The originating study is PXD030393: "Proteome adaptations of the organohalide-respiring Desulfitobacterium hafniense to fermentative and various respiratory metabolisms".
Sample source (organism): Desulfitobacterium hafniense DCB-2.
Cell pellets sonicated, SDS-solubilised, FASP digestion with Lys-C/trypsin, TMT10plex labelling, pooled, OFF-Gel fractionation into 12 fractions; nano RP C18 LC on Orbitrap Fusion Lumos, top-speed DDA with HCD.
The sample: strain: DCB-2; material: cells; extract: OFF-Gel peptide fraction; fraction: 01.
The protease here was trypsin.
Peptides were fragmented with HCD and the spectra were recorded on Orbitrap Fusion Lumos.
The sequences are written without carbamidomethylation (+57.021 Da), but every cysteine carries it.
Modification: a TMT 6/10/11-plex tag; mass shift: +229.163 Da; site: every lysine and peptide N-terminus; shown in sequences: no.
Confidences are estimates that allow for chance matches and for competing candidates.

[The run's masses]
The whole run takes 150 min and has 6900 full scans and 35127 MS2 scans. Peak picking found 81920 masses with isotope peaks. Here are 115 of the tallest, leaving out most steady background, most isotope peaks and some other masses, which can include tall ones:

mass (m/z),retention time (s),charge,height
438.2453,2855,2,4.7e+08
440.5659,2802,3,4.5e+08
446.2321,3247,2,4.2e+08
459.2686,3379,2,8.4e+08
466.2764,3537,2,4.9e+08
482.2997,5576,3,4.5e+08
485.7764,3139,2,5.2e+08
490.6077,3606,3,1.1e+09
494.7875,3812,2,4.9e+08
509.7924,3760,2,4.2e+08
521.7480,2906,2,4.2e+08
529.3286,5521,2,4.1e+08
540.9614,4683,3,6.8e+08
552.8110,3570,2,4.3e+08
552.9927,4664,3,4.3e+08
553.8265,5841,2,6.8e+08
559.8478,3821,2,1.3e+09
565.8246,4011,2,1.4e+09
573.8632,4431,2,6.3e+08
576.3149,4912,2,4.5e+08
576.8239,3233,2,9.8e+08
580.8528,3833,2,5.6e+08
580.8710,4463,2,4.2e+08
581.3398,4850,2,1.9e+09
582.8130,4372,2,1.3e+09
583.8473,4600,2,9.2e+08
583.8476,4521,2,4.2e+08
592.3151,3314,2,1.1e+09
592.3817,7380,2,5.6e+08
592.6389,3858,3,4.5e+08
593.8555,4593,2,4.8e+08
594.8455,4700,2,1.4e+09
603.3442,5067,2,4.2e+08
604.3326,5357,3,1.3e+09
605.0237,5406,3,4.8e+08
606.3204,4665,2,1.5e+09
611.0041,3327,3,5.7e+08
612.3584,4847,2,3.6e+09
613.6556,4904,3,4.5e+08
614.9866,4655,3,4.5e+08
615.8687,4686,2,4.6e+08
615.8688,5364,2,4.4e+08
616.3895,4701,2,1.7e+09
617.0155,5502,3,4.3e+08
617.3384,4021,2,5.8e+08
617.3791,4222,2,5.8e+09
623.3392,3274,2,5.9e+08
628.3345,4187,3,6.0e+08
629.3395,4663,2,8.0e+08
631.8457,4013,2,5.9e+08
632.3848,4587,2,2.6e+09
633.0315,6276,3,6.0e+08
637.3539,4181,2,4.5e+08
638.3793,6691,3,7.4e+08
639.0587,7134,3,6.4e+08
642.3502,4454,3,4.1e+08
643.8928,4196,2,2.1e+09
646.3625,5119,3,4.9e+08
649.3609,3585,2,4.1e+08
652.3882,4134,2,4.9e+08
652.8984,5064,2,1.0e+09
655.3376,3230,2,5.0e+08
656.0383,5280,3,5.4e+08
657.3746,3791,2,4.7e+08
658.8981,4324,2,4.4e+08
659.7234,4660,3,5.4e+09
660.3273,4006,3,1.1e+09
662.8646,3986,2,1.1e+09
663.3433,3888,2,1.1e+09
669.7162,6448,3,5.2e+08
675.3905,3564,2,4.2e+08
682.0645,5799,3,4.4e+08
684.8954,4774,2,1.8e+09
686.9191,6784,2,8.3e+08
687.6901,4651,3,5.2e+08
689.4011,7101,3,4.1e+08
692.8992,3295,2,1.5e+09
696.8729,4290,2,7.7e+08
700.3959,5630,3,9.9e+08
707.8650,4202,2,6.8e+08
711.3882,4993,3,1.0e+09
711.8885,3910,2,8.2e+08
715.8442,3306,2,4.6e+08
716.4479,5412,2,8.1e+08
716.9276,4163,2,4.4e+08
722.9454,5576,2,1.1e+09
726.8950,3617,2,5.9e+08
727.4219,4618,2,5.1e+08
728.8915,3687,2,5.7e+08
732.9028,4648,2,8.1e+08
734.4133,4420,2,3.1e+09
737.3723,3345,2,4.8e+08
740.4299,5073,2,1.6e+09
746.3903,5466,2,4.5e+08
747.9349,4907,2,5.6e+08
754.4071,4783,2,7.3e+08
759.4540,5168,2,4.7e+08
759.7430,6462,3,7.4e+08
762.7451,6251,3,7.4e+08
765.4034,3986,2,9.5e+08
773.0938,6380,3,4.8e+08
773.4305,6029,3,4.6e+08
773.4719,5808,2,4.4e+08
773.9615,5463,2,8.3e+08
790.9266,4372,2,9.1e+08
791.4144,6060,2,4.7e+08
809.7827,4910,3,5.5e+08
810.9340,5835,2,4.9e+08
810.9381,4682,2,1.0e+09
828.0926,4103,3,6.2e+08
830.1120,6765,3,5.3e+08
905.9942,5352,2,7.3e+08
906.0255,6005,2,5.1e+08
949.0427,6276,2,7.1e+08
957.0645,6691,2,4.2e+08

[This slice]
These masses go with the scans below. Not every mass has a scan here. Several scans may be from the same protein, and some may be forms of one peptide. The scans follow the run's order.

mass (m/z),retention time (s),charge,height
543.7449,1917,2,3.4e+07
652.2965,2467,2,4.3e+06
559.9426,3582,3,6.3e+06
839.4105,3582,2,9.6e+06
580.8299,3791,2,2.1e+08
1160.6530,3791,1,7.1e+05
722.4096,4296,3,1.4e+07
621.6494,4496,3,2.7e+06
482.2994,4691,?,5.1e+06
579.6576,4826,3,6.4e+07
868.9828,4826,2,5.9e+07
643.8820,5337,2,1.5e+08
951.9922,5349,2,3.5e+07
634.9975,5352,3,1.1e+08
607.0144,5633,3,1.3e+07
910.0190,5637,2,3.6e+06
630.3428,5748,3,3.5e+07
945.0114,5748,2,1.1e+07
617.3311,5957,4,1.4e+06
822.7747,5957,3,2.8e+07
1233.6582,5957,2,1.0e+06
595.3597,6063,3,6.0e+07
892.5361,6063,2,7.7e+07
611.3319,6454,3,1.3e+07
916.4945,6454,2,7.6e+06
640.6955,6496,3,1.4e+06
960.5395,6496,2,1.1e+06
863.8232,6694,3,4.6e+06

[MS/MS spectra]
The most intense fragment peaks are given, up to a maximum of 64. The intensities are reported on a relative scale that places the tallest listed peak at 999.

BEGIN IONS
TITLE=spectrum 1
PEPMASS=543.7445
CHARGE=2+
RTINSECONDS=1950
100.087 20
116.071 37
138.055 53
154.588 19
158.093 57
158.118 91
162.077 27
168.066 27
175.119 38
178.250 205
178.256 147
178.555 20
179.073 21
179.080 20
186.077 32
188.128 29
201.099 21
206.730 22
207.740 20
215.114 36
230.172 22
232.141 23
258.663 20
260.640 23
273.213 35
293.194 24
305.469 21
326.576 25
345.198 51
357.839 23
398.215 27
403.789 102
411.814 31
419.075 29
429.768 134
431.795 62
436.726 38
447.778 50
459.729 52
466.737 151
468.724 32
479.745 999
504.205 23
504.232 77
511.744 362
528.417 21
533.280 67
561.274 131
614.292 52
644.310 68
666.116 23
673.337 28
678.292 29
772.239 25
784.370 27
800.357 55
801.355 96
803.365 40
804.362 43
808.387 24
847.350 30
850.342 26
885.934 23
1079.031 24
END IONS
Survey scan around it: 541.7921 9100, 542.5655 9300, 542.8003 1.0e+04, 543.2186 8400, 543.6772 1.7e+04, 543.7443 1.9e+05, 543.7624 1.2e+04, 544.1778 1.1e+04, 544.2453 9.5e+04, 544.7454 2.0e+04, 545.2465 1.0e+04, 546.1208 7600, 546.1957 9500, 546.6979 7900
Possible identities:
- DSEM[Oxidation]M[Oxidation]GR (confidence 0.90)
Peak annotations:
175.119: y1
232.141: y2
345.198: b1
561.274: b3
158.093: y1-NH3
215.114: y2-NH3
678.292: y6-CH4SO
644.310: b4-CH4SO
533.280: a3
511.744: prec-CH4SO²⁺
230.172: tag ion

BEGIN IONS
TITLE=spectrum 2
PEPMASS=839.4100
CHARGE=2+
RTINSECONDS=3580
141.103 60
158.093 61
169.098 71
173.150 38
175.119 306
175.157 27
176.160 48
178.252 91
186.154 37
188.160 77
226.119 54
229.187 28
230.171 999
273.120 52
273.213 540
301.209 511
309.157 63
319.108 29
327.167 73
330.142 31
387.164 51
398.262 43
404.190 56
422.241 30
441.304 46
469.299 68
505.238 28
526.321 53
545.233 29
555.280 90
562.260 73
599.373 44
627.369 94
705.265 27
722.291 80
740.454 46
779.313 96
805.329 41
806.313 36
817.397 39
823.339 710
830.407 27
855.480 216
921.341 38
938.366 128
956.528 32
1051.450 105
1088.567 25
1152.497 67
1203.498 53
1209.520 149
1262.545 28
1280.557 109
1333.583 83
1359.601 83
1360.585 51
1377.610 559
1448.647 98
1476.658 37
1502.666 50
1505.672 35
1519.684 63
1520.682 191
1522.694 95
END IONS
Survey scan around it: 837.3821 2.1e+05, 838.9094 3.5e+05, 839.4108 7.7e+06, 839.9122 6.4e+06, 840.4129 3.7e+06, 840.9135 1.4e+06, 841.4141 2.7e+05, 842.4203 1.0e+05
Possible identities:
- APAGTLDTCGTGGDR (confidence 0.99)
Peak annotations:
175.119: y1
404.190: y4
505.238: y5
562.260: y6
722.291: y7
823.339: y8
938.366: y9
1051.450: y10
1152.497: y11
1209.520: y12
1280.557: y13
1377.610: y14
301.209: b1
398.262: b2
469.299: b3
526.321: b4
627.369: b5
740.454: b6
855.480: b7
956.528: b8
158.093: y1-NH3
273.120: y2-NH3
330.142: y3-NH3
387.164: y4-NH3
545.233: y6-NH3
705.265: y7-NH3
805.329: y8-H2O
806.313: y8-NH3
921.341: y9-NH3
1262.545: y13-H2O
1359.601: y14-H2O
1360.585: y14-NH3
273.213: a1
441.304: a3
599.373: a5
830.407: prec-H2O²⁺
141.103: int(PA-CO)
169.098: int(PA)
226.119: int(PAG)
319.108: int(TCG)
327.167: int(PAGT)
555.280: int(PAGTLD)
230.171: tag ion

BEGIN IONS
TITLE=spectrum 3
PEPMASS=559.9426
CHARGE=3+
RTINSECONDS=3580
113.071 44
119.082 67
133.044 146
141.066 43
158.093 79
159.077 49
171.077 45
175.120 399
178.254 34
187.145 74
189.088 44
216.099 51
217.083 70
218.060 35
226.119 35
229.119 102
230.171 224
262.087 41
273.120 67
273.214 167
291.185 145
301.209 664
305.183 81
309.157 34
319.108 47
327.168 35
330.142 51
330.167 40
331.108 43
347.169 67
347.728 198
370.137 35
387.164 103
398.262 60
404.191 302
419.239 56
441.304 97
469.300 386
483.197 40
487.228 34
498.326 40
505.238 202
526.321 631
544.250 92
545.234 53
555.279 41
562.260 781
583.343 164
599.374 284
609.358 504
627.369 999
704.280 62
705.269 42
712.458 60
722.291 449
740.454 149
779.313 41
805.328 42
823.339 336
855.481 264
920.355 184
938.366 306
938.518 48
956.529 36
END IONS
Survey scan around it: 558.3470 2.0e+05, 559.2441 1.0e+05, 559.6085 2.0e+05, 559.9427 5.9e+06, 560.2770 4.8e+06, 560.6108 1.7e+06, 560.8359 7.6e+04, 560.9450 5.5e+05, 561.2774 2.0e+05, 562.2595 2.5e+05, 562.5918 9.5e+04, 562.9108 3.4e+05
The same neutral mass as scan 2, in a different charge state and at about the same time. The peaks in common include scan 2's b8, y1, y4, y5, y6, y7, y8 and y9.
Possible identities:
- APAGTLDTCGTGGDR (confidence 0.99)
Peak annotations:
175.120: y1
347.169: y3
404.191: y4
505.238: y5
562.260: y6
722.291: y7
823.339: y8
938.366: y9
301.209: b1
398.262: b2
469.300: b3
526.321: b4
627.369: b5
740.454: b6
855.481: b7
956.529: b8
158.093: y1-NH3
273.120: y2-NH3
330.142: y3-NH3
387.164: y4-NH3
487.228: y5-H2O
544.250: y6-H2O
545.234: y6-NH3
704.280: y7-H2O
705.269: y7-NH3
805.328: y8-H2O
920.355: y9-H2O
609.358: b5-H2O
938.518: b8-H2O
273.214: a1
441.304: a3
498.326: a4
599.374: a5
712.458: a6
141.066: int(GT-H2O)
159.077: int(GT)
189.088: int(DT-CO)
216.099: int(GTG)
217.083: int(DT)
218.060: int(CG)
226.119: int(PAG)
229.119: int(LD)
262.087: int(TC)
319.108: int(TCG)
327.168: int(PAGT)
330.167: int(TLD)
555.279: int(PAGTLD)
133.044: immonium C(cam)
230.171: tag ion

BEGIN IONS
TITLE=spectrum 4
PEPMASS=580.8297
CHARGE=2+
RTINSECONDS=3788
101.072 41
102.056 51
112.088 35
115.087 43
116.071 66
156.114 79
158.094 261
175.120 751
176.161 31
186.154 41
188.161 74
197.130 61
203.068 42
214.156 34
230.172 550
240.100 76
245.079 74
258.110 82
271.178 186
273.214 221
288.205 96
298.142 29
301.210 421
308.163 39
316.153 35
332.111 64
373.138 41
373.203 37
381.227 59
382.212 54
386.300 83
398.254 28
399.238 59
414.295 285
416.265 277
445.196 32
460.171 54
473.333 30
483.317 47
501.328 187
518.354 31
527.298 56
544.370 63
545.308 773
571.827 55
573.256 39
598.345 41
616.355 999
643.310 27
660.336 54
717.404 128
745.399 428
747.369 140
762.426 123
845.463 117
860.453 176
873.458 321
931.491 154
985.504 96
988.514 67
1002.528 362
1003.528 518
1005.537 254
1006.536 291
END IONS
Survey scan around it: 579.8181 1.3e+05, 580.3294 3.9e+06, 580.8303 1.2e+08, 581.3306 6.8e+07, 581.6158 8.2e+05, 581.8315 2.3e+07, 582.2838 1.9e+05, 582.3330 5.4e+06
Possible identities:
- ALSDEQLR (confidence 0.99)
Peak annotations:
175.120: y1
288.205: y2
416.265: y3
545.308: y4
660.336: y5
747.369: y6
860.453: y7
301.210: b1
414.295: b2
501.328: b3
616.355: b4
745.399: b5
873.458: b6
158.094: y1-NH3
271.178: y2-NH3
398.254: y3-H2O
399.238: y3-NH3
527.298: y4-H2O
643.310: y5-NH3
483.317: b3-H2O
598.345: b4-H2O
273.214: a1
386.300: a2
473.333: a3
717.404: a5
845.463: a6
571.827: prec-H2O²⁺
203.068: int(SD)
240.100: int(EQ-H2O)
245.079: int(DE)
258.110: int(EQ)
298.142: int(LSD-H2O)
316.153: int(LSD)
332.111: int(SDE)
373.138: int(DEQ)
445.196: int(LSDE)
460.171: int(SDEQ)
101.072: immonium Q
102.056: immonium E
112.088: immonium R-NH3
230.172: tag ion

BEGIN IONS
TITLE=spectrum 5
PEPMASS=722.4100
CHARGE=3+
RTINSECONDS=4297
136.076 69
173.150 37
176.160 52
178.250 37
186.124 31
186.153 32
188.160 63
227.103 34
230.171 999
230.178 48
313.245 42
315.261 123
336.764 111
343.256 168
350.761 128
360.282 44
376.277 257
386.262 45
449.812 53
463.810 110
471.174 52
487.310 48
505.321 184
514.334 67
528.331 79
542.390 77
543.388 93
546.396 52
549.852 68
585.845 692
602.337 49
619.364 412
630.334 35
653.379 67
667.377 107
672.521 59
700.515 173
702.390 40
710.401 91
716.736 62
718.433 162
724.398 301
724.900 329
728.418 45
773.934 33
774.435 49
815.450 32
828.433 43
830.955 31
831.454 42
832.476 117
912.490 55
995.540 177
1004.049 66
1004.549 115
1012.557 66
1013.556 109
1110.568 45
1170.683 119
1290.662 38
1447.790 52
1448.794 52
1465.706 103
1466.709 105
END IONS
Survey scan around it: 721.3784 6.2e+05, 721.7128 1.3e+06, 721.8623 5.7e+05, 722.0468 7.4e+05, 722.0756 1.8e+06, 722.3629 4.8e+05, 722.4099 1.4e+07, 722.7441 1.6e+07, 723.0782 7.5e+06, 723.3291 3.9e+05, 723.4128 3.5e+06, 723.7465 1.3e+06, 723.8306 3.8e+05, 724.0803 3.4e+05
Possible identities:
- LKPEEDYNVNEK (confidence 0.99)
Peak annotations:
376.277: y1
505.321: y2
619.364: y3
718.433: y4
832.476: y5
995.540: y6
1110.568: y7
1465.706: y10
343.256: b1
700.515: b2
350.761: b2²⁺
463.810: b4²⁺
528.331: b5²⁺
1170.683: b6
585.845: b6²⁺
667.377: b7²⁺
1447.790: b8
724.398: b8²⁺
773.934: b9²⁺
830.955: b10²⁺
487.310: y2-H2O
602.337: y3-NH3
815.450: y5-NH3
315.261: a1
672.521: a2
716.736: prec-NH3³⁺
227.103: int(PE)
471.174: int(PEED)
136.076: immonium Y
230.171: tag ion
724.900: b8²⁺ isotope
774.435: b9²⁺ isotope
831.454: b10²⁺ isotope
1448.794: b8 isotope
1466.709: y10 isotope

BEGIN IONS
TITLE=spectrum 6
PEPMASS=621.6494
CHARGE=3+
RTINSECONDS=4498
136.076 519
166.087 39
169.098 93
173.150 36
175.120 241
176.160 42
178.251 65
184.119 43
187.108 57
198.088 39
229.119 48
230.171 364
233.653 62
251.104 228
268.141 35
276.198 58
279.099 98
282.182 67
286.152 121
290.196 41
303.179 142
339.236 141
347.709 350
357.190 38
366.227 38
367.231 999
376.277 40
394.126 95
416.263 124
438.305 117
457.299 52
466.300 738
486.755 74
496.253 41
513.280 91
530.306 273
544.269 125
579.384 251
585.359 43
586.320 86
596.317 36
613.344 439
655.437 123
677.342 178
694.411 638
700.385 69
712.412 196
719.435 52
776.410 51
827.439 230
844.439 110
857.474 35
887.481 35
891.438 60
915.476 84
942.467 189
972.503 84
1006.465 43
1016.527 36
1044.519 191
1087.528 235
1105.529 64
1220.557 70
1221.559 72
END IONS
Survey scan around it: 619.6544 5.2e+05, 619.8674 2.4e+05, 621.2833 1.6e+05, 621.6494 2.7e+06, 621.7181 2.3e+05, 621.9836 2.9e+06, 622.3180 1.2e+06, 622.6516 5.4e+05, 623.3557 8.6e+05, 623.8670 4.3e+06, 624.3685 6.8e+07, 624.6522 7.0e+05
Possible identities:
- HVLDYDDVM[Oxidation]NLQR (confidence 0.99)
Peak annotations:
175.120: y1
303.179: y2
416.263: y3
530.306: y4
677.342: y5
776.410: y6
891.438: y7
1006.465: y8
367.231: b1
184.119: b1²⁺
466.300: b2
233.653: b2²⁺
579.384: b3
290.196: b3²⁺
694.411: b4
347.709: b4²⁺
857.474: b5
972.503: b6
486.755: b6²⁺
1087.528: b7
544.269: b7²⁺
286.152: y2-NH3
513.280: y4-NH3
613.344: y5-CH4SO
712.412: y6-CH4SO
827.439: y7-CH4SO
942.467: y8-CH4SO
1105.529: y9-CH4SO
1220.557: y10-CH4SO
339.236: a1
438.305: a2
229.119: int(LD)
251.104: int(DY-CO)
279.099: int(DY)
394.126: int(DYD)
136.076: immonium Y
230.171: tag ion
1221.559: y10-CH4SO isotope

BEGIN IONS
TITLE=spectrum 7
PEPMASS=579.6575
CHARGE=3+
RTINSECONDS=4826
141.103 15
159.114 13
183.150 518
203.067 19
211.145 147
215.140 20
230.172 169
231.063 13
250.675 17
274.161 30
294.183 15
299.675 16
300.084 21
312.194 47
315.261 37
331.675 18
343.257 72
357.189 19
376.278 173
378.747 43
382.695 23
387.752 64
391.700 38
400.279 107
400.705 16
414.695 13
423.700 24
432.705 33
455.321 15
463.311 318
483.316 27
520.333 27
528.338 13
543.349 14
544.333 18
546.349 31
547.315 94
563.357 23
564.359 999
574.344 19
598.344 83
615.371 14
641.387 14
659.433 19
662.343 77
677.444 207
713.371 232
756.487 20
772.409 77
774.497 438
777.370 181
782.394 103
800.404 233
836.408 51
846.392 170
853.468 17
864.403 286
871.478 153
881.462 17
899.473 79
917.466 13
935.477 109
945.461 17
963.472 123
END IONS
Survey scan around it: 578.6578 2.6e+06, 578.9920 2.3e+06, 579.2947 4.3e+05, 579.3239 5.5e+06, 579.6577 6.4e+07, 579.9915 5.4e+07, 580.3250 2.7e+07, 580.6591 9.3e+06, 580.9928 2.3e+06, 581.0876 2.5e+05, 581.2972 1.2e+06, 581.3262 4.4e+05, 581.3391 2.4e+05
Possible identities:
- LGM[Oxidation]DDSVPITSK (confidence 0.99)
Peak annotations:
376.278: y1
463.311: y2
564.359: y3
677.444: y4
774.497: y5
387.752: y5²⁺
343.257: b1
400.279: b2
547.315: b3
662.343: b4
777.370: b5
864.403: b6
963.472: b7
546.349: y3-H2O
659.433: y4-H2O
756.487: y5-H2O
378.747: y5-H2O²⁺
483.316: b3-CH4SO
598.344: b4-CH4SO
713.371: b5-CH4SO
800.404: b6-CH4SO
846.392: b6-H2O
899.473: b7-CH4SO
945.461: b7-H2O
315.261: a1
836.408: a6
935.477: a7
183.150: int(PI-CO)
203.067: int(DS)
211.145: int(PI)
215.140: int(IT)
231.063: int(DD)
294.183: int(PIT-H2O)
312.194: int(PIT)
230.172: tag ion

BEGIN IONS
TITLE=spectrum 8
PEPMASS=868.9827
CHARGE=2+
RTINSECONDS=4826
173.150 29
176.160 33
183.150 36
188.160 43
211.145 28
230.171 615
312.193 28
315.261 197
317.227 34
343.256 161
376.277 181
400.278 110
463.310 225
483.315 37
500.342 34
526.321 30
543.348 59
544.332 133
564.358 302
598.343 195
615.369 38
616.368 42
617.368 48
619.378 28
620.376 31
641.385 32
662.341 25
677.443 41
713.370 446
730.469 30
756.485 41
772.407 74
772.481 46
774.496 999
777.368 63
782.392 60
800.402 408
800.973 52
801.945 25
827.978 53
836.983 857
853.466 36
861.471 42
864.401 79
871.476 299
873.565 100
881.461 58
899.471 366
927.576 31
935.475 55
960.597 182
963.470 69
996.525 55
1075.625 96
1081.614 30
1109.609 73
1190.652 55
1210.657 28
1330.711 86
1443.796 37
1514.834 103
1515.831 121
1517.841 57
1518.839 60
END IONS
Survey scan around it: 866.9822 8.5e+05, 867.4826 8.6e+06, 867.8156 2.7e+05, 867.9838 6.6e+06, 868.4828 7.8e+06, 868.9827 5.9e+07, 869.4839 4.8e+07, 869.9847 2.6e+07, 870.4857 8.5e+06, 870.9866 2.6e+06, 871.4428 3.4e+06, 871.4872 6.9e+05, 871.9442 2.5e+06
The same neutral mass as scan 7, in a different charge state and at about the same time. The peaks in common include scan 7's b5, b6, b7, y1, y2, y3, y4 and y5.
Possible identities:
- LGM[Oxidation]DDSVPITSK (confidence 0.99)
Peak annotations:
376.277: y1
463.310: y2
564.358: y3
677.443: y4
774.496: y5
873.565: y6
960.597: y7
1075.625: y8
1190.652: y9
343.256: b1
400.278: b2
662.341: b4
777.368: b5
864.401: b6
963.470: b7
756.485: y5-H2O
1330.711: y11-CH4SO
483.315: b3-CH4SO
598.343: b4-CH4SO
713.370: b5-CH4SO
800.402: b6-CH4SO
899.471: b7-CH4SO
996.525: b8-CH4SO
1109.609: b9-CH4SO
1210.657: b10-CH4SO
315.261: a1
935.475: a7
836.983: prec-CH4SO²⁺
312.193: int(PIT)
230.171: tag ion

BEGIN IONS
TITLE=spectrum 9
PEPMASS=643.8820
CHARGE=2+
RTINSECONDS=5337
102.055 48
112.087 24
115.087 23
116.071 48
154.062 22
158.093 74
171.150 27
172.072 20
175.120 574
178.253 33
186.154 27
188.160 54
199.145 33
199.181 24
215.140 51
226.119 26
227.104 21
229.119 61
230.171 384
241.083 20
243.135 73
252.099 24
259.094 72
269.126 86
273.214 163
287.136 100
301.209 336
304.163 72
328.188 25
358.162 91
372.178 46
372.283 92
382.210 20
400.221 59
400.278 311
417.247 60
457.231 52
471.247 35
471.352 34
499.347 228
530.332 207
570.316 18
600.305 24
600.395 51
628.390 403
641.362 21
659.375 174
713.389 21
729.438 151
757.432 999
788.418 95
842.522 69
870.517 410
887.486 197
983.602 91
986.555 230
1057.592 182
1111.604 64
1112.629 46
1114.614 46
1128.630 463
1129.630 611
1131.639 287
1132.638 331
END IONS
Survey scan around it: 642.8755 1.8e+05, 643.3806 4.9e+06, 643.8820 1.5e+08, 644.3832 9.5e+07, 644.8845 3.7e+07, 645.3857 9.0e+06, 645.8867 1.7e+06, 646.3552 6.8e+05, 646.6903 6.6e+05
Possible identities:
- AVVEEIIER (confidence 0.99)
Peak annotations:
175.120: y1
304.163: y2
417.247: y3
530.332: y4
659.375: y5
788.418: y6
887.486: y7
986.555: y8
301.209: b1
400.278: b2
499.347: b3
628.390: b4
757.432: b5
870.517: b6
983.602: b7
158.093: y1-NH3
287.136: y2-NH3
400.221: y3-NH3
641.362: y5-H2O
273.214: a1
372.283: a2
471.352: a3
600.395: a4
729.438: a5
842.522: a6
171.150: int(VV-CO)
199.145: int(VV)
215.140: int(EI-CO)
229.119: int(VE)
241.083: int(EE-H2O)
243.135: int(EI)
259.094: int(EE)
328.188: int(VVE)
358.162: int(VEE)
372.178: int(EEI)
457.231: int(VVEE)
471.247: int(VEEI)
102.055: immonium E
112.087: immonium R-NH3
230.171: tag ion

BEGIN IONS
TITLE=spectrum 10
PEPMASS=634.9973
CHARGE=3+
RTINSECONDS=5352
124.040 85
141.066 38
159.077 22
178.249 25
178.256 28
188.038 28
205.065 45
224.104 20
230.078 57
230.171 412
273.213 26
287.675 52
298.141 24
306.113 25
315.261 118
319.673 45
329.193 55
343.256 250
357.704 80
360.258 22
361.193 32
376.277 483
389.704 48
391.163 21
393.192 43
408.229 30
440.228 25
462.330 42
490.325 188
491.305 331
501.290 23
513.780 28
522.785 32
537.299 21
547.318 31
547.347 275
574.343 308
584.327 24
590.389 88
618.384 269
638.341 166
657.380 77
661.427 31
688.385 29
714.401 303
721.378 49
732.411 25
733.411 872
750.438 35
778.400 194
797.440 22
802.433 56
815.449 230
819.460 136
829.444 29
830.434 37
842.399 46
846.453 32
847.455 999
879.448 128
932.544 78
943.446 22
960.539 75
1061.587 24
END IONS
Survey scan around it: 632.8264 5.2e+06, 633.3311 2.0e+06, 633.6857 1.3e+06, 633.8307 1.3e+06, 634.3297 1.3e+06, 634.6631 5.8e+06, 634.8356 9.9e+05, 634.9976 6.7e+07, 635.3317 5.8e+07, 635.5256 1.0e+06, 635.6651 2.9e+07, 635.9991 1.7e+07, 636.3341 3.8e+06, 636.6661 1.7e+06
Possible identities:
- LFGADNITGM[Oxidation]M[Oxidation]DK (confidence 0.99)
Peak annotations:
376.277: y1
491.305: y2
638.341: y3
319.673: y3²⁺
393.192: y4²⁺
842.399: y5
943.446: y6
343.256: b1
490.325: b2
547.347: b3
618.384: b4
733.411: b5
847.455: b6
960.539: b7
1061.587: b8
574.343: y3-CH4SO
287.675: y3-CH4SO²⁺
721.378: y4-CH4SO
361.193: y4-CH4SO²⁺
778.400: y5-CH4SO
879.448: y6-CH4SO
829.444: b6-H2O
830.434: b6-NH3
315.261: a1
462.330: a2
590.389: a4
819.460: a6
932.544: a7
141.066: int(TG-H2O)
159.077: int(TG)
205.065: int(GM[Oxidation])
230.078: int(DN)
306.113: int(TGM[Oxidation])
391.163: int(FGAD)
230.171: tag ion

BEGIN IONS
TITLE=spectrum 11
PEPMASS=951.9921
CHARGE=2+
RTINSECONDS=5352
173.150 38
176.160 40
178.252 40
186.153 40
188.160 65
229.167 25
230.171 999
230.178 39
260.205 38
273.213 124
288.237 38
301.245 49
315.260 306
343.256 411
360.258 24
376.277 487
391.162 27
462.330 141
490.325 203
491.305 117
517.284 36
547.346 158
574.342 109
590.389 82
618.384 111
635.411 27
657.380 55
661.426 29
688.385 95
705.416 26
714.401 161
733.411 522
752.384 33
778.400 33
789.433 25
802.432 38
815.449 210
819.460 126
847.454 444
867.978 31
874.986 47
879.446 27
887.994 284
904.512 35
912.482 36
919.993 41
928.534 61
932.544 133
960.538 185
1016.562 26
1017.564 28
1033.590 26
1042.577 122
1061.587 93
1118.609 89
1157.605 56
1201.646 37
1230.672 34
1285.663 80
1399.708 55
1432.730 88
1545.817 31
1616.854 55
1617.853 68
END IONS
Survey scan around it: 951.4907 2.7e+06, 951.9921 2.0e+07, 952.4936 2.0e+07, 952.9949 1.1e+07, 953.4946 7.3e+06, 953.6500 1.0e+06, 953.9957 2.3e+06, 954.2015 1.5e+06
The same neutral mass as scan 10, at another charge and at about the same time. Shared peaks include scan 10's b3, b4, b5, b6, b7, b8, y1 and y2.
Possible identities:
- LFGADNITGM[Oxidation]M[Oxidation]DK (confidence 0.99)
Peak annotations:
376.277: y1
491.305: y2
343.256: b1
490.325: b2
547.346: b3
618.384: b4
733.411: b5
847.454: b6
960.538: b7
1061.587: b8
1118.609: b9
574.342: y3-CH4SO
778.400: y5-CH4SO
879.446: y6-CH4SO
1201.646: b10-CH4SO
315.260: a1
462.330: a2
590.389: a4
705.416: a5
819.460: a6
932.544: a7
1033.590: a8
919.993: prec-CH4SO²⁺
391.162: int(FGAD)
230.171: tag ion

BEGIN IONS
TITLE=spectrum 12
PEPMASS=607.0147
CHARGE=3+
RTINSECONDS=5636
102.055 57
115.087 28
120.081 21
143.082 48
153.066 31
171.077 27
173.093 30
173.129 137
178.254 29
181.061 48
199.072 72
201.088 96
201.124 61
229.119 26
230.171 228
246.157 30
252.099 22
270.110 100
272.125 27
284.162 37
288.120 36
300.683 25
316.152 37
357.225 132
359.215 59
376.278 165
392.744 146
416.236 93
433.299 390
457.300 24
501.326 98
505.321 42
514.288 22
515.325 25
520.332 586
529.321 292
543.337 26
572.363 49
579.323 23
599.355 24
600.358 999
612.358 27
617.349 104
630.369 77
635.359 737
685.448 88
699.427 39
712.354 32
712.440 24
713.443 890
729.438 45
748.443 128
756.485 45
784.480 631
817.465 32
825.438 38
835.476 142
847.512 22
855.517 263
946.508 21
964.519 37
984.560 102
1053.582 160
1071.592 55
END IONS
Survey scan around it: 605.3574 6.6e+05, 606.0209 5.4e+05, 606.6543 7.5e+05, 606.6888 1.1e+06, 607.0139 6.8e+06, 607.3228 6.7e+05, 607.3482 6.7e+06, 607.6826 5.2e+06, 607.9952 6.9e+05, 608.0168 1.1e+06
Possible identities:
- EGIALAAESLDSGK (confidence 0.99)
Peak annotations:
376.278: y1
433.299: y2
520.332: y3
635.359: y4
748.443: y5
835.476: y6
964.519: y7
359.215: b1
416.236: b2
529.321: b3
600.358: b4
713.443: b5
784.480: b6
855.517: b7
984.560: b8
1071.592: b9
617.349: y4-H2O
817.465: y6-H2O
946.508: y7-H2O
1053.582: b9-H2O
501.326: a3
572.363: a4
685.448: a5
756.485: a6
115.087: int(AA-CO)
143.082: int(AA)
173.093: int(AE-CO)
173.129: int(SL-CO)
201.088: int(AE)
201.124: int(SL)
229.119: int(LD)
270.110: int(AES-H2O)
272.125: int(AAE)
288.120: int(AES)
316.152: int(SLD)
102.055: immonium E
230.171: tag ion

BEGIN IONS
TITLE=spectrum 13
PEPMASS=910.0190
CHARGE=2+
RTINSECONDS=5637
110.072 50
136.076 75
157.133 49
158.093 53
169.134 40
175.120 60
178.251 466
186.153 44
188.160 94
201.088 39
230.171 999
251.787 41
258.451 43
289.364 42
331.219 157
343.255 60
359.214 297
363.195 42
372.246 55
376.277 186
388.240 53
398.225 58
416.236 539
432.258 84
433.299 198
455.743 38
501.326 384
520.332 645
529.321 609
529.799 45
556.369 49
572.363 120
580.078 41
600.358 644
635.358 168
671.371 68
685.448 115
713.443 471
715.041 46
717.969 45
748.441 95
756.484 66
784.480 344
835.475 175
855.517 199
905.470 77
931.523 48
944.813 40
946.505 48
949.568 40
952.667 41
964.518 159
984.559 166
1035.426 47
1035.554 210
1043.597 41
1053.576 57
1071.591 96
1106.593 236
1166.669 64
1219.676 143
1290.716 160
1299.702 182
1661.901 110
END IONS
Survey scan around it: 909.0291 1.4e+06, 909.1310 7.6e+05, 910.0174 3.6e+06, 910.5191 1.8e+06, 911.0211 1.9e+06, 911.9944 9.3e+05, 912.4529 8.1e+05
Same neutral mass as scan 12, in a different charge state and at about the same time. Shared peaks include that scan's b9, y1, y2, y3, y4, y5, y6 and y7.
Possible identities:
- EGIALAAESLDSGK (confidence 0.99)
Peak annotations:
376.277: y1
433.299: y2
520.332: y3
635.358: y4
748.441: y5
835.475: y6
964.518: y7
1035.554: y8
1106.593: y9
1219.676: y10
1290.716: y11
359.214: b1
416.236: b2
529.321: b3
600.358: b4
713.443: b5
784.480: b6
855.517: b7
984.559: b8
1071.591: b9
1299.702: b11
946.505: y7-H2O
398.225: b2-H2O
1053.576: b9-H2O
1166.669: b10-H2O
331.219: a1
388.240: a2
501.326: a3
572.363: a4
685.448: a5
756.484: a6
1043.597: a9
201.088: int(AE)
230.171: tag ion

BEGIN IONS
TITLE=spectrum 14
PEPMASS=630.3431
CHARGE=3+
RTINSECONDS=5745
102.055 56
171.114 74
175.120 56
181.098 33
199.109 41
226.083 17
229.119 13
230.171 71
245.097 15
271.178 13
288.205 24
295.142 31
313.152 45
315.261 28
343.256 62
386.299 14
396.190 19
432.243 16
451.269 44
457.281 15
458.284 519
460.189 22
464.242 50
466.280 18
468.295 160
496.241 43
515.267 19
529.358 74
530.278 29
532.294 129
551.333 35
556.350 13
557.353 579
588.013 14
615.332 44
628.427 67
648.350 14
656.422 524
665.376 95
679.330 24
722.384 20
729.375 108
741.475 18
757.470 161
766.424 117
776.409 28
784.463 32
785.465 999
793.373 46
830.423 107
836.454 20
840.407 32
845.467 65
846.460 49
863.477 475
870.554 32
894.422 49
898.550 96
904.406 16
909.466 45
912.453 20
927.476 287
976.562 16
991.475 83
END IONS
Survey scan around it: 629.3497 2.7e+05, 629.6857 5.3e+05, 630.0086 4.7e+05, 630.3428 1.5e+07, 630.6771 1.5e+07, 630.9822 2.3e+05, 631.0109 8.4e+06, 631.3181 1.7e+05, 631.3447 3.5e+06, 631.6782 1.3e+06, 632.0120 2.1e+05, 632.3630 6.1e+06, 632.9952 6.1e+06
Possible identities:
- LDVVEIPTNM[Oxidation]PM[Oxidation]IR (confidence 0.99)
Peak annotations:
175.120: y1
288.205: y2
532.294: y4
679.330: y5
793.373: y6
894.422: y7
991.475: y8
496.241: y8²⁺
343.256: b1
458.284: b2
557.353: b3
656.422: b4
785.465: b5
898.550: b6
271.178: y2-NH3
468.295: y4-CH4SO
515.267: y4-NH3
615.332: y5-CH4SO
729.375: y6-CH4SO
830.423: y7-CH4SO
927.476: y8-CH4SO
464.242: y8-CH4SO²⁺
315.261: a1
529.358: a3
628.427: a4
757.470: a5
870.554: a6
171.114: int(PT-CO)
181.098: int(PT-H2O)
199.109: int(PT)
229.119: int(VE)
245.097: int(M[Oxidation]P)
295.142: int(PTN-H2O)
313.152: int(PTN)
460.189: int(PTNM[Oxidation])
102.055: immonium E
230.171: tag ion

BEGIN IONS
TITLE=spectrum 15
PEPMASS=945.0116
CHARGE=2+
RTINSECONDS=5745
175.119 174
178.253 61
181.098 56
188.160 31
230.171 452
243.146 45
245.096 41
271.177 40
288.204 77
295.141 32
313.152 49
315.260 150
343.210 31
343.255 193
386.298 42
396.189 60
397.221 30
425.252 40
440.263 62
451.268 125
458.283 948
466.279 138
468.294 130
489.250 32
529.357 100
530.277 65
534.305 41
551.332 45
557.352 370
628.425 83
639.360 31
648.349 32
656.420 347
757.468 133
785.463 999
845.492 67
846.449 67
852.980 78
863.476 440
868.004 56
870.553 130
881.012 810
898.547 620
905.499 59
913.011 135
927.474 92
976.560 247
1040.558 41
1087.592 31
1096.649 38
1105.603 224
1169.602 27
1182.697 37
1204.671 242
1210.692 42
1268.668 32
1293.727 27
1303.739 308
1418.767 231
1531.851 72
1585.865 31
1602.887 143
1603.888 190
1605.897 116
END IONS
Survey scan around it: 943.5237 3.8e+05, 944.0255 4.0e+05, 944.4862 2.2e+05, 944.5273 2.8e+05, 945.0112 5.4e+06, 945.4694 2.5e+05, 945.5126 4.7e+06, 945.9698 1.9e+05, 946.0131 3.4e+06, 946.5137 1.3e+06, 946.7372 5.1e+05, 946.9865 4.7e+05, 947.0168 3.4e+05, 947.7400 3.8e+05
The same neutral mass as scan 14, at another charge and at about the same time. Shared peaks include scan 14's b1, b2, b3, b4, b5, b6, y1 and y2.
Possible identities:
- LDVVEIPTNM[Oxidation]PM[Oxidation]IR (confidence 0.99)
Peak annotations:
175.119: y1
288.204: y2
343.255: b1
458.283: b2
557.352: b3
656.420: b4
785.463: b5
898.547: b6
1096.649: b8
1210.692: b9
271.177: y2-NH3
468.294: y4-CH4SO
927.474: y8-CH4SO
1040.558: y9-CH4SO
1169.602: y10-CH4SO
1268.668: y11-CH4SO
1293.727: b10-CH4SO
315.260: a1
529.357: a3
628.425: a4
757.468: a5
870.553: a6
1182.697: a9
913.011: prec-CH4SO²⁺
245.096: int(M[Oxidation]P)
295.141: int(PTN-H2O)
313.152: int(PTN)
230.171: tag ion

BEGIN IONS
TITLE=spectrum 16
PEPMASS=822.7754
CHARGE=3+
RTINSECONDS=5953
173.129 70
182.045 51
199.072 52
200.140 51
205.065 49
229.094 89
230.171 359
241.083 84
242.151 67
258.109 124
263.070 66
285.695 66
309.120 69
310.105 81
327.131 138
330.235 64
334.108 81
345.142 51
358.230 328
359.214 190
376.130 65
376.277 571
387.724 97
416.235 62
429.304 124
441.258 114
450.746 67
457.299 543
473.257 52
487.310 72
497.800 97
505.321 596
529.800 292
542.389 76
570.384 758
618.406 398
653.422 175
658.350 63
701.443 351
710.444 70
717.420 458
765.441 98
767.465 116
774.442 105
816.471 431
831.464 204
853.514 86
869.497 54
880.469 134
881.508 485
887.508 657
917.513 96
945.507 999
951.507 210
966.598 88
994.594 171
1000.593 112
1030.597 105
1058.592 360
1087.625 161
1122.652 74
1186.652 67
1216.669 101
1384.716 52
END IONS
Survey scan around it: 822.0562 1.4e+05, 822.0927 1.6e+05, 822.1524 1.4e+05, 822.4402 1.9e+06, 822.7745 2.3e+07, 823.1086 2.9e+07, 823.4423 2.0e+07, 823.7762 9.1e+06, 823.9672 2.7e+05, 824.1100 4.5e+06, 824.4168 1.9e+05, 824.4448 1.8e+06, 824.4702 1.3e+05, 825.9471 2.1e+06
Possible identities:
- QVLM[Oxidation]GGNIQESIADM[Oxidation]LEK (confidence 0.99)
Peak annotations:
376.277: y1
505.321: y2
618.406: y3
765.441: y4
880.469: y5
951.507: y6
358.230: b1
457.299: b2
570.384: b3
717.420: b4
774.442: b5
831.464: b6
945.507: b7
1058.592: b8
1186.652: b9
487.310: y2-H2O
701.443: y4-CH4SO
816.471: y5-CH4SO
887.508: y6-CH4SO
1000.593: y7-CH4SO
1087.625: y8-CH4SO
1216.669: y9-CH4SO
653.422: b4-CH4SO
710.444: b5-CH4SO
767.465: b6-CH4SO
881.508: b7-CH4SO
994.594: b8-CH4SO
1122.652: b9-CH4SO
1384.716: b11-H2O
330.235: a1
429.304: a2
542.389: a3
917.513: a7
1030.597: a8
205.065: int(M[Oxidation]G)
229.094: int(GGN)
242.151: int(IQ)
258.109: int(QE)
263.070: int(DM[Oxidation])
327.131: int(QES-H2O)
334.108: int(ADM[Oxidation])
345.142: int(QES)
376.130: int(M[Oxidation]GGN)
230.171: tag ion

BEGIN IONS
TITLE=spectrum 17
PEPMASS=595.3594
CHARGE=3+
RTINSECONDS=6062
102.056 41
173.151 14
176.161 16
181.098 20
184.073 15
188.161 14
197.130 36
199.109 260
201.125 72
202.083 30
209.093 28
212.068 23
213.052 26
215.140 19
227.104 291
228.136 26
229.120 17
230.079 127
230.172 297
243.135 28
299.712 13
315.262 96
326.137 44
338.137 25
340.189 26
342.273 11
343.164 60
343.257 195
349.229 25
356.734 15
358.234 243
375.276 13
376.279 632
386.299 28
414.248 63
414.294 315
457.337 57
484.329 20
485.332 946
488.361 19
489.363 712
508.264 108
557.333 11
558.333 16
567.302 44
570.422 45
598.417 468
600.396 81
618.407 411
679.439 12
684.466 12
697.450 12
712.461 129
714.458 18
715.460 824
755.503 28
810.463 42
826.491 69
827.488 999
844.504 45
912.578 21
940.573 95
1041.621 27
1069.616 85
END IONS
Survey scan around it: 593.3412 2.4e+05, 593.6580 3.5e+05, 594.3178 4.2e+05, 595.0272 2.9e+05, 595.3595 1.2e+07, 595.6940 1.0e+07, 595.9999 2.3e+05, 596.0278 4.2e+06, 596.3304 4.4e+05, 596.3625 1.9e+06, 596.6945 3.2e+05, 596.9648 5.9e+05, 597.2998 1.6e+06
Possible identities:
- IAAINDLEPEIK (confidence 0.99)
Peak annotations:
376.279: y1
489.363: y2
618.407: y3
715.460: y4
358.234: y4²⁺
844.504: y5
343.257: b1
414.294: b2
485.332: b3
598.417: b4
712.461: b5
827.488: b6
940.573: b7
1069.616: b8
600.396: y3-H2O
697.450: y4-H2O
349.229: y4-H2O²⁺
826.491: y5-H2O
810.463: b6-NH3
315.262: a1
386.299: a2
457.337: a3
570.422: a4
684.466: a5
912.578: a7
1041.621: a8
199.109: int(EP-CO)
201.125: int(DL-CO)
202.083: int(ND-CO)
209.093: int(EP-H2O)
215.140: int(LE-CO)
227.104: int(EP)
228.136: int(IN)
229.120: int(DL)
230.079: int(ND)
243.135: int(LE)
340.189: int(LEP)
343.164: int(IND)
102.056: immonium E
230.172: tag ion

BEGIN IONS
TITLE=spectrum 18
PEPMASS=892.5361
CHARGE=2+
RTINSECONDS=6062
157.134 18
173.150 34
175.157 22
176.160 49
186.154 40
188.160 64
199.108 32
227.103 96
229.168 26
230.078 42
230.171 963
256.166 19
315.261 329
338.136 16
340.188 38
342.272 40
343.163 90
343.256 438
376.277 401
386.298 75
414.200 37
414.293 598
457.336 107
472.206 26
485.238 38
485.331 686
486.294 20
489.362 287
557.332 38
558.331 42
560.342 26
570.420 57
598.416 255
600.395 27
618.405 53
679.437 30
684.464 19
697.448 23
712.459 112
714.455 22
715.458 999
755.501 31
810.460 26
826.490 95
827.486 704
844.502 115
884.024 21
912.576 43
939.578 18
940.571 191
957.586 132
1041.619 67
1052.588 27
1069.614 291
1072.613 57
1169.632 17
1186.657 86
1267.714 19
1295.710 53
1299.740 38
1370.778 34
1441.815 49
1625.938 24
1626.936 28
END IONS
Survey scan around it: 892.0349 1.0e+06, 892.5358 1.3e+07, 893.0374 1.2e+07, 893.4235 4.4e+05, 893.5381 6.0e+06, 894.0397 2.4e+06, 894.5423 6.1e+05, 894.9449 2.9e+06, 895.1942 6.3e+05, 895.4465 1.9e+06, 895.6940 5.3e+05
Same neutral mass as scan 17, at another charge and at about the same time. The peaks in common include that scan's b6, b7, b8, y1, y2, y3, y4 and y5.
Possible identities:
- IAAINDLEPEIK (confidence 0.99)
Peak annotations:
376.277: y1
489.362: y2
618.405: y3
715.458: y4
844.502: y5
957.586: y6
1072.613: y7
1186.657: y8
1299.740: y9
1370.778: y10
1441.815: y11
343.256: b1
414.293: b2
485.331: b3
598.416: b4
712.459: b5
827.486: b6
940.571: b7
1069.614: b8
1295.710: b10
600.395: y3-H2O
697.448: y4-H2O
826.490: y5-H2O
939.578: y6-H2O
1169.632: y8-NH3
810.460: b6-NH3
1052.588: b8-NH3
315.261: a1
386.298: a2
457.336: a3
570.420: a4
684.464: a5
912.576: a7
1041.619: a8
1267.714: a10
884.024: prec-NH3²⁺
199.108: int(EP-CO)
227.103: int(EP)
230.078: int(ND)
256.166: int(AAI)
340.188: int(LEP)
343.163: int(IND)
414.200: int(AIND)
472.206: int(NDLE)
230.171: tag ion

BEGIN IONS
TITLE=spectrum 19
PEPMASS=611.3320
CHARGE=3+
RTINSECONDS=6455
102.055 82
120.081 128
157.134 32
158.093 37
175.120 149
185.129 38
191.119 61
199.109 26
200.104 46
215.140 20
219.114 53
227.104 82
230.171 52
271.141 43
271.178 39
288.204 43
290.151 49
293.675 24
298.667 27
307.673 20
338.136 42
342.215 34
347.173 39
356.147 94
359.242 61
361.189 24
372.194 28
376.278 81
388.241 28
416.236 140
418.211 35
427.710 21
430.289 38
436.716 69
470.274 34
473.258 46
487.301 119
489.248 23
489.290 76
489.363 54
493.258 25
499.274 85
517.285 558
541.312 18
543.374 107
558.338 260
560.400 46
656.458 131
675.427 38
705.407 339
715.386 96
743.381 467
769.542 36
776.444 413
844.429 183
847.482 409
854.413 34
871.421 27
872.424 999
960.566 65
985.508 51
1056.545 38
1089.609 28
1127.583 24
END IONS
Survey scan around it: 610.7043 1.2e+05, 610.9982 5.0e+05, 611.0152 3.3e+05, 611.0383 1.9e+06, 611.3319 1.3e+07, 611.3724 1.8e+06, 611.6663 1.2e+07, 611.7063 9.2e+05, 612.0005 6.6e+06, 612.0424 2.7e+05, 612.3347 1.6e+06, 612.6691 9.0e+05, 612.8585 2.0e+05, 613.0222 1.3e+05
Possible identities:
- GETPEEIAAFAQALR (confidence 0.99)
Peak annotations:
175.120: y1
288.204: y2
359.242: y3
487.301: y4
558.338: y5
705.407: y6
776.444: y7
847.482: y8
960.566: y9
1089.609: y10
416.236: b2
517.285: b3
743.381: b5
872.424: b6
985.508: b7
1056.545: b8
1127.583: b9
158.093: y1-NH3
271.178: y2-NH3
342.215: y3-NH3
470.274: y4-NH3
541.312: y5-NH3
499.274: b3-H2O
854.413: b6-H2O
388.241: a2
489.290: a3
715.386: a5
844.429: a6
157.134: int(IA-CO)
185.129: int(IA)
191.119: int(AF-CO)
199.109: int(TP)
200.104: int(AQ)
219.114: int(AF)
227.104: int(PE)
271.141: int(AQA)
290.151: int(AAF)
338.136: int(PEE-H2O)
347.173: int(FAQ)
356.147: int(PEE)
361.189: int(AAFA)
418.211: int(AFAQ)
102.055: immonium E
120.081: immonium F
230.171: tag ion
Likely co-fragmented peptide: SLLLLSDNADALK, 3+, precursor 611.04. Ions: y1 376.278, b2 430.289, y2 489.363, b3 543.374, y3 560.400, b4 656.458, y4 675.427, b5 769.542

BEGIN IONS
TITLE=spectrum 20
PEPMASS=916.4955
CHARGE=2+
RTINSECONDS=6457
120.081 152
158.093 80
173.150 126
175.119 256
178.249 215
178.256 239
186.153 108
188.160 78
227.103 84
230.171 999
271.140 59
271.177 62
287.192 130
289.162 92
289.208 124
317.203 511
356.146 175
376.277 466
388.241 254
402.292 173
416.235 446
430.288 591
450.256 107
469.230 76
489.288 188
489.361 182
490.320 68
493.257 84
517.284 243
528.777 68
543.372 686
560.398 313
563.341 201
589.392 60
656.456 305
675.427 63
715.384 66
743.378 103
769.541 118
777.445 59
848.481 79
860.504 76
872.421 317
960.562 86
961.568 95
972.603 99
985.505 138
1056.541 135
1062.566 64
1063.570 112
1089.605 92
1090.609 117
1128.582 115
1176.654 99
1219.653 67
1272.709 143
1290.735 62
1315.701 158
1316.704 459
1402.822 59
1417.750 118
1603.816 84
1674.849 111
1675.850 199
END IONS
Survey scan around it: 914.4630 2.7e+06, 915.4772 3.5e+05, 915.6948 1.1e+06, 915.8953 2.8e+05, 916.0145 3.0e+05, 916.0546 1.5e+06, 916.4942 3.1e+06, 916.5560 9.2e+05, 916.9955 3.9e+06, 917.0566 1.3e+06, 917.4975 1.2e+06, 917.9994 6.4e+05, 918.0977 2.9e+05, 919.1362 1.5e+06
Same neutral mass as scan 19, in a different charge state and at about the same time. Recurring here: that scan's b3, b5, b6, b7, b8, y1, y9 and y10.
Possible identities:
- GETPEEIAAFAQALR (confidence 0.99)
Peak annotations:
175.119: y1
960.562: y9
1089.605: y10
1315.701: y12
287.192: b1
416.235: b2
517.284: b3
743.378: b5
872.421: b6
985.505: b7
1056.541: b8
158.093: y1-NH3
271.177: y2-NH3
388.241: a2
489.288: a3
715.384: a5
271.140: int(AQA)
356.146: int(PEE)
469.230: int(PEEI)
120.081: immonium F
230.171: tag ion
961.568: y9 isotope
1090.609: y10 isotope
Likely co-fragmented peptide: SLLLLSDNADALK, 2+, precursor 916.05. Ions: y1 376.277, b2 430.288, y2 489.361, b3 543.372, y3 560.398, b4 656.456, y4 675.427, b5 769.541, y6 860.504, y8 1062.566

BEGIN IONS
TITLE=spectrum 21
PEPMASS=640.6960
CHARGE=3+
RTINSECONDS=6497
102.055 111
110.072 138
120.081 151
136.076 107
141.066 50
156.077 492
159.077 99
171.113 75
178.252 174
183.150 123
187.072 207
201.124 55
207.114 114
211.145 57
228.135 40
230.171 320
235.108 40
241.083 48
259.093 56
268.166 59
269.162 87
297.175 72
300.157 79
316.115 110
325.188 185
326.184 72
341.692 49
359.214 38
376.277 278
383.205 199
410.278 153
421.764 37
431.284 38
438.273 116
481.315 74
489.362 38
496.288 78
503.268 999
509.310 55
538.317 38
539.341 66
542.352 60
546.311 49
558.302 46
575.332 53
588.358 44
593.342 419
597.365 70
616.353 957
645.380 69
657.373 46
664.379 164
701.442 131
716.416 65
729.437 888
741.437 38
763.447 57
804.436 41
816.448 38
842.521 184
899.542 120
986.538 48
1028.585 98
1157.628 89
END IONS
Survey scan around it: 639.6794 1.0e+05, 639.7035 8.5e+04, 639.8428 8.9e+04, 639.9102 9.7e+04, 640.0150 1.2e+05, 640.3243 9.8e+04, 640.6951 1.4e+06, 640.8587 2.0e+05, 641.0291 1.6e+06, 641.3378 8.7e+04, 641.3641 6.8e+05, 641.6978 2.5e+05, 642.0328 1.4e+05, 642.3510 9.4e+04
Possible identities:
- GTDIILGEEVAPLGGLH (confidence 0.99)
Peak annotations:
156.077: y1
269.162: y2
326.184: y3
383.205: y4
496.288: y5
593.342: y6
297.175: y6²⁺
664.379: y7
763.447: y8
503.268: b3
616.353: b4
729.437: b5
842.521: b6
899.542: b7
1028.585: b8
1157.628: b9
588.358: a4
701.442: a5
159.077: int(GE-CO)
171.113: int(LG)
183.150: int(PL-CO)
187.072: int(GE)
211.145: int(PL)
228.135: int(LGG)
241.083: int(EE-H2O)
259.093: int(EE)
268.166: int(VAP)
300.157: int(LGE)
316.115: int(GEE)
325.188: int(PLGG)
438.273: int(PLGGL)
102.055: immonium E
110.072: immonium H
230.171: tag ion

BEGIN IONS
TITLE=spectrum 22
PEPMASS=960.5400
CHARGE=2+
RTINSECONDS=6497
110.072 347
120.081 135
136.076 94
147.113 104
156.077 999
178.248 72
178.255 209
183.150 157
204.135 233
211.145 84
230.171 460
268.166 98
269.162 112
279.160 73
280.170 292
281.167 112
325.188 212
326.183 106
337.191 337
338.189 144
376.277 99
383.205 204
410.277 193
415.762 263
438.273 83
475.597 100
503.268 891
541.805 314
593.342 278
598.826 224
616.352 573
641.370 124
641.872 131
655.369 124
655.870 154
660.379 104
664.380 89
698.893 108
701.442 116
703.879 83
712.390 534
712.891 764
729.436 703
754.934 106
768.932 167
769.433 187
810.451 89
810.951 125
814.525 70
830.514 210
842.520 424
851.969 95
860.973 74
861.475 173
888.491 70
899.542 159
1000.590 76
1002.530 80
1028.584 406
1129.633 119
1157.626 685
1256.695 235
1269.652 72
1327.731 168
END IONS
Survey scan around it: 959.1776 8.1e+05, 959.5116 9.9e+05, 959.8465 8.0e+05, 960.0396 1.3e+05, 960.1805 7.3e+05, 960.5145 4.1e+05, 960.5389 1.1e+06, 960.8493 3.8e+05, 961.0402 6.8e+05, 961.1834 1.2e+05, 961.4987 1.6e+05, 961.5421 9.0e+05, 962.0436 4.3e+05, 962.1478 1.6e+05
The same neutral mass as scan 21, in a different charge state and at about the same time. Shared peaks include that scan's b8, b9, y1, y2, y3, y4, y6 and y7.
Possible identities:
- GTDIILGEEVAPLGGLH (confidence 0.99)
Peak annotations:
156.077: y1
269.162: y2
326.183: y3
383.205: y4
593.342: y6
664.380: y7
503.268: b3
616.352: b4
729.436: b5
842.520: b6
899.542: b7
1028.584: b8
1157.626: b9
1256.695: b10
1327.731: b11
701.442: a5
814.525: a6
1000.590: a8
1129.633: a9
183.150: int(PL-CO)
211.145: int(PL)
268.166: int(VAP)
325.188: int(PLGG)
438.273: int(PLGGL)
110.072: immonium H
230.171: tag ion

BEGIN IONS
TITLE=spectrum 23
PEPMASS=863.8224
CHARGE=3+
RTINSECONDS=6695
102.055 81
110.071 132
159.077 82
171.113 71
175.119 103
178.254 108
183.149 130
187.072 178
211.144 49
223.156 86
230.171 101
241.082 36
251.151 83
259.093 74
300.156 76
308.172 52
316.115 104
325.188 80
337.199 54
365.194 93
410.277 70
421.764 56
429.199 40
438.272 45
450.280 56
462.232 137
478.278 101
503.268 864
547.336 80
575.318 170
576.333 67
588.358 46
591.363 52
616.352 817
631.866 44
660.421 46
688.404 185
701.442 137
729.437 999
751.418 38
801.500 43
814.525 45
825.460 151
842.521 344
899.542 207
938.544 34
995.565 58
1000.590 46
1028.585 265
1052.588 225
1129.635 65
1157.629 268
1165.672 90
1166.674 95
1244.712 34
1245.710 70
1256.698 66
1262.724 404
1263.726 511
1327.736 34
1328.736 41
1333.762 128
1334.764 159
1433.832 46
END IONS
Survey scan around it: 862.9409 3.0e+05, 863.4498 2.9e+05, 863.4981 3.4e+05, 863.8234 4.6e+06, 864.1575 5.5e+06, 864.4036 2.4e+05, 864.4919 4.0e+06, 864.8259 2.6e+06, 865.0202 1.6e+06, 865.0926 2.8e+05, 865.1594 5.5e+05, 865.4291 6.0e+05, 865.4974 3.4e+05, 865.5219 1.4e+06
Compared with scan 21, this peptide measures about 669.38 Da heavier. The peaks in common include scan 21's b3, b4, b5, b6, b7, b8 and b9. Moved by the same mass: scan 21's y1 to 825.460 (y7 here), y2 to 938.544 (y8 here), y3 to 995.565 (y9 here), y4 to 1052.588 (y10 here), y5 to 1165.672 (y11 here).
Possible identities:
- GTDIILGEEVAPLGGLHIIGTER (confidence 0.99)
Peak annotations:
175.119: y1
462.232: y4
575.318: y5
688.404: y6
825.460: y7
938.544: y8
995.565: y9
1052.588: y10
1165.672: y11
1262.724: y12
631.866: y12²⁺
1333.762: y13
503.268: b3
616.352: b4
729.437: b5
842.521: b6
899.542: b7
1028.585: b8
1157.629: b9
1256.698: b10
1327.736: b11
1244.712: y12-H2O
588.358: a4
701.442: a5
814.525: a6
1000.590: a8
1129.635: a9
159.077: int(GT)
171.113: int(LG)
183.149: int(PL-CO)
187.072: int(GE)
211.144: int(PL)
223.156: int(LH-CO)
241.082: int(EE-H2O)
251.151: int(LH)
259.093: int(EE)
300.156: int(LGE)
308.172: int(GLH)
316.115: int(GEE)
325.188: int(PLGG)
365.194: int(GGLH)
429.199: int(LGEE)
438.272: int(PLGGL)
102.055: immonium E
110.071: immonium H
230.171: tag ion
1166.674: y11 isotope
1263.726: y12 isotope
1328.736: b11 isotope
1334.764: y13 isotope

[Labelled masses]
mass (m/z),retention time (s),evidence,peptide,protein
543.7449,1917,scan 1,DSEM[Oxidation]M[Oxidation]GR,secA
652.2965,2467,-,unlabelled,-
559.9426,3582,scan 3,APAGTLDTCGTGGDR,trpD
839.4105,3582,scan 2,APAGTLDTCGTGGDR,trpD
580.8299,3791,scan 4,ALSDEQLR,secA
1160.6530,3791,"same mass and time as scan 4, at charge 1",ALSDEQLR,secA
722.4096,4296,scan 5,LKPEEDYNVNEK,secA
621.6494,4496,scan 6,HVLDYDDVM[Oxidation]NLQR,secA
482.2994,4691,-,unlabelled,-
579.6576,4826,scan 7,LGM[Oxidation]DDSVPITSK,secA
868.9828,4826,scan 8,LGM[Oxidation]DDSVPITSK,secA
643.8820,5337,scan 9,AVVEEIIER,secA
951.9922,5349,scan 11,LFGADNITGM[Oxidation]M[Oxidation]DK,secA
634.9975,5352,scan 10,LFGADNITGM[Oxidation]M[Oxidation]DK,secA
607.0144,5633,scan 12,EGIALAAESLDSGK,trpD
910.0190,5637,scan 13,EGIALAAESLDSGK,trpD
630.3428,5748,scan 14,LDVVEIPTNM[Oxidation]PM[Oxidation]IR,secA
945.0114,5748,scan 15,LDVVEIPTNM[Oxidation]PM[Oxidation]IR,secA
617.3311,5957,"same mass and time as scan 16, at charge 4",QVLM[Oxidation]GGNIQESIADM[Oxidation]LEK,secA
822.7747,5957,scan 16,QVLM[Oxidation]GGNIQESIADM[Oxidation]LEK,secA
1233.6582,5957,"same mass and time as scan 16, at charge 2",QVLM[Oxidation]GGNIQESIADM[Oxidation]LEK,secA
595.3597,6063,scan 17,IAAINDLEPEIK,secA
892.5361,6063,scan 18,IAAINDLEPEIK,secA
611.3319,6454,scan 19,GETPEEIAAFAQALR,trpD
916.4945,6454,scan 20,GETPEEIAAFAQALR,trpD
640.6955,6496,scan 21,GTDIILGEEVAPLGGLH,secA
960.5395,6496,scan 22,GTDIILGEEVAPLGGLH,secA
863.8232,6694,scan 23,GTDIILGEEVAPLGGLHIIGTER,secA

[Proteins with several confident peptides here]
- Scans 1, 4, 5, 6, 7, 8, 9, 10, 11, 14, 15, 16, 17, 18, 21, 22 and 23: 12 peptides of Protein translocase subunit SecA (secA, Q24MT3). These scans cover residues 22-41, 136-142, 243-254, 386-399, 416-424, 489-511, 547-571, 594-606 and 615-632 of its 834 residues.
- Scans 2, 3, 12, 13, 19 and 20: 3 peptides of Anthranilate phosphoribosyltransferase (trpD, B8FVH5). These scans cover residues 51-65, 73-87 and 311-324 of its 336 residues.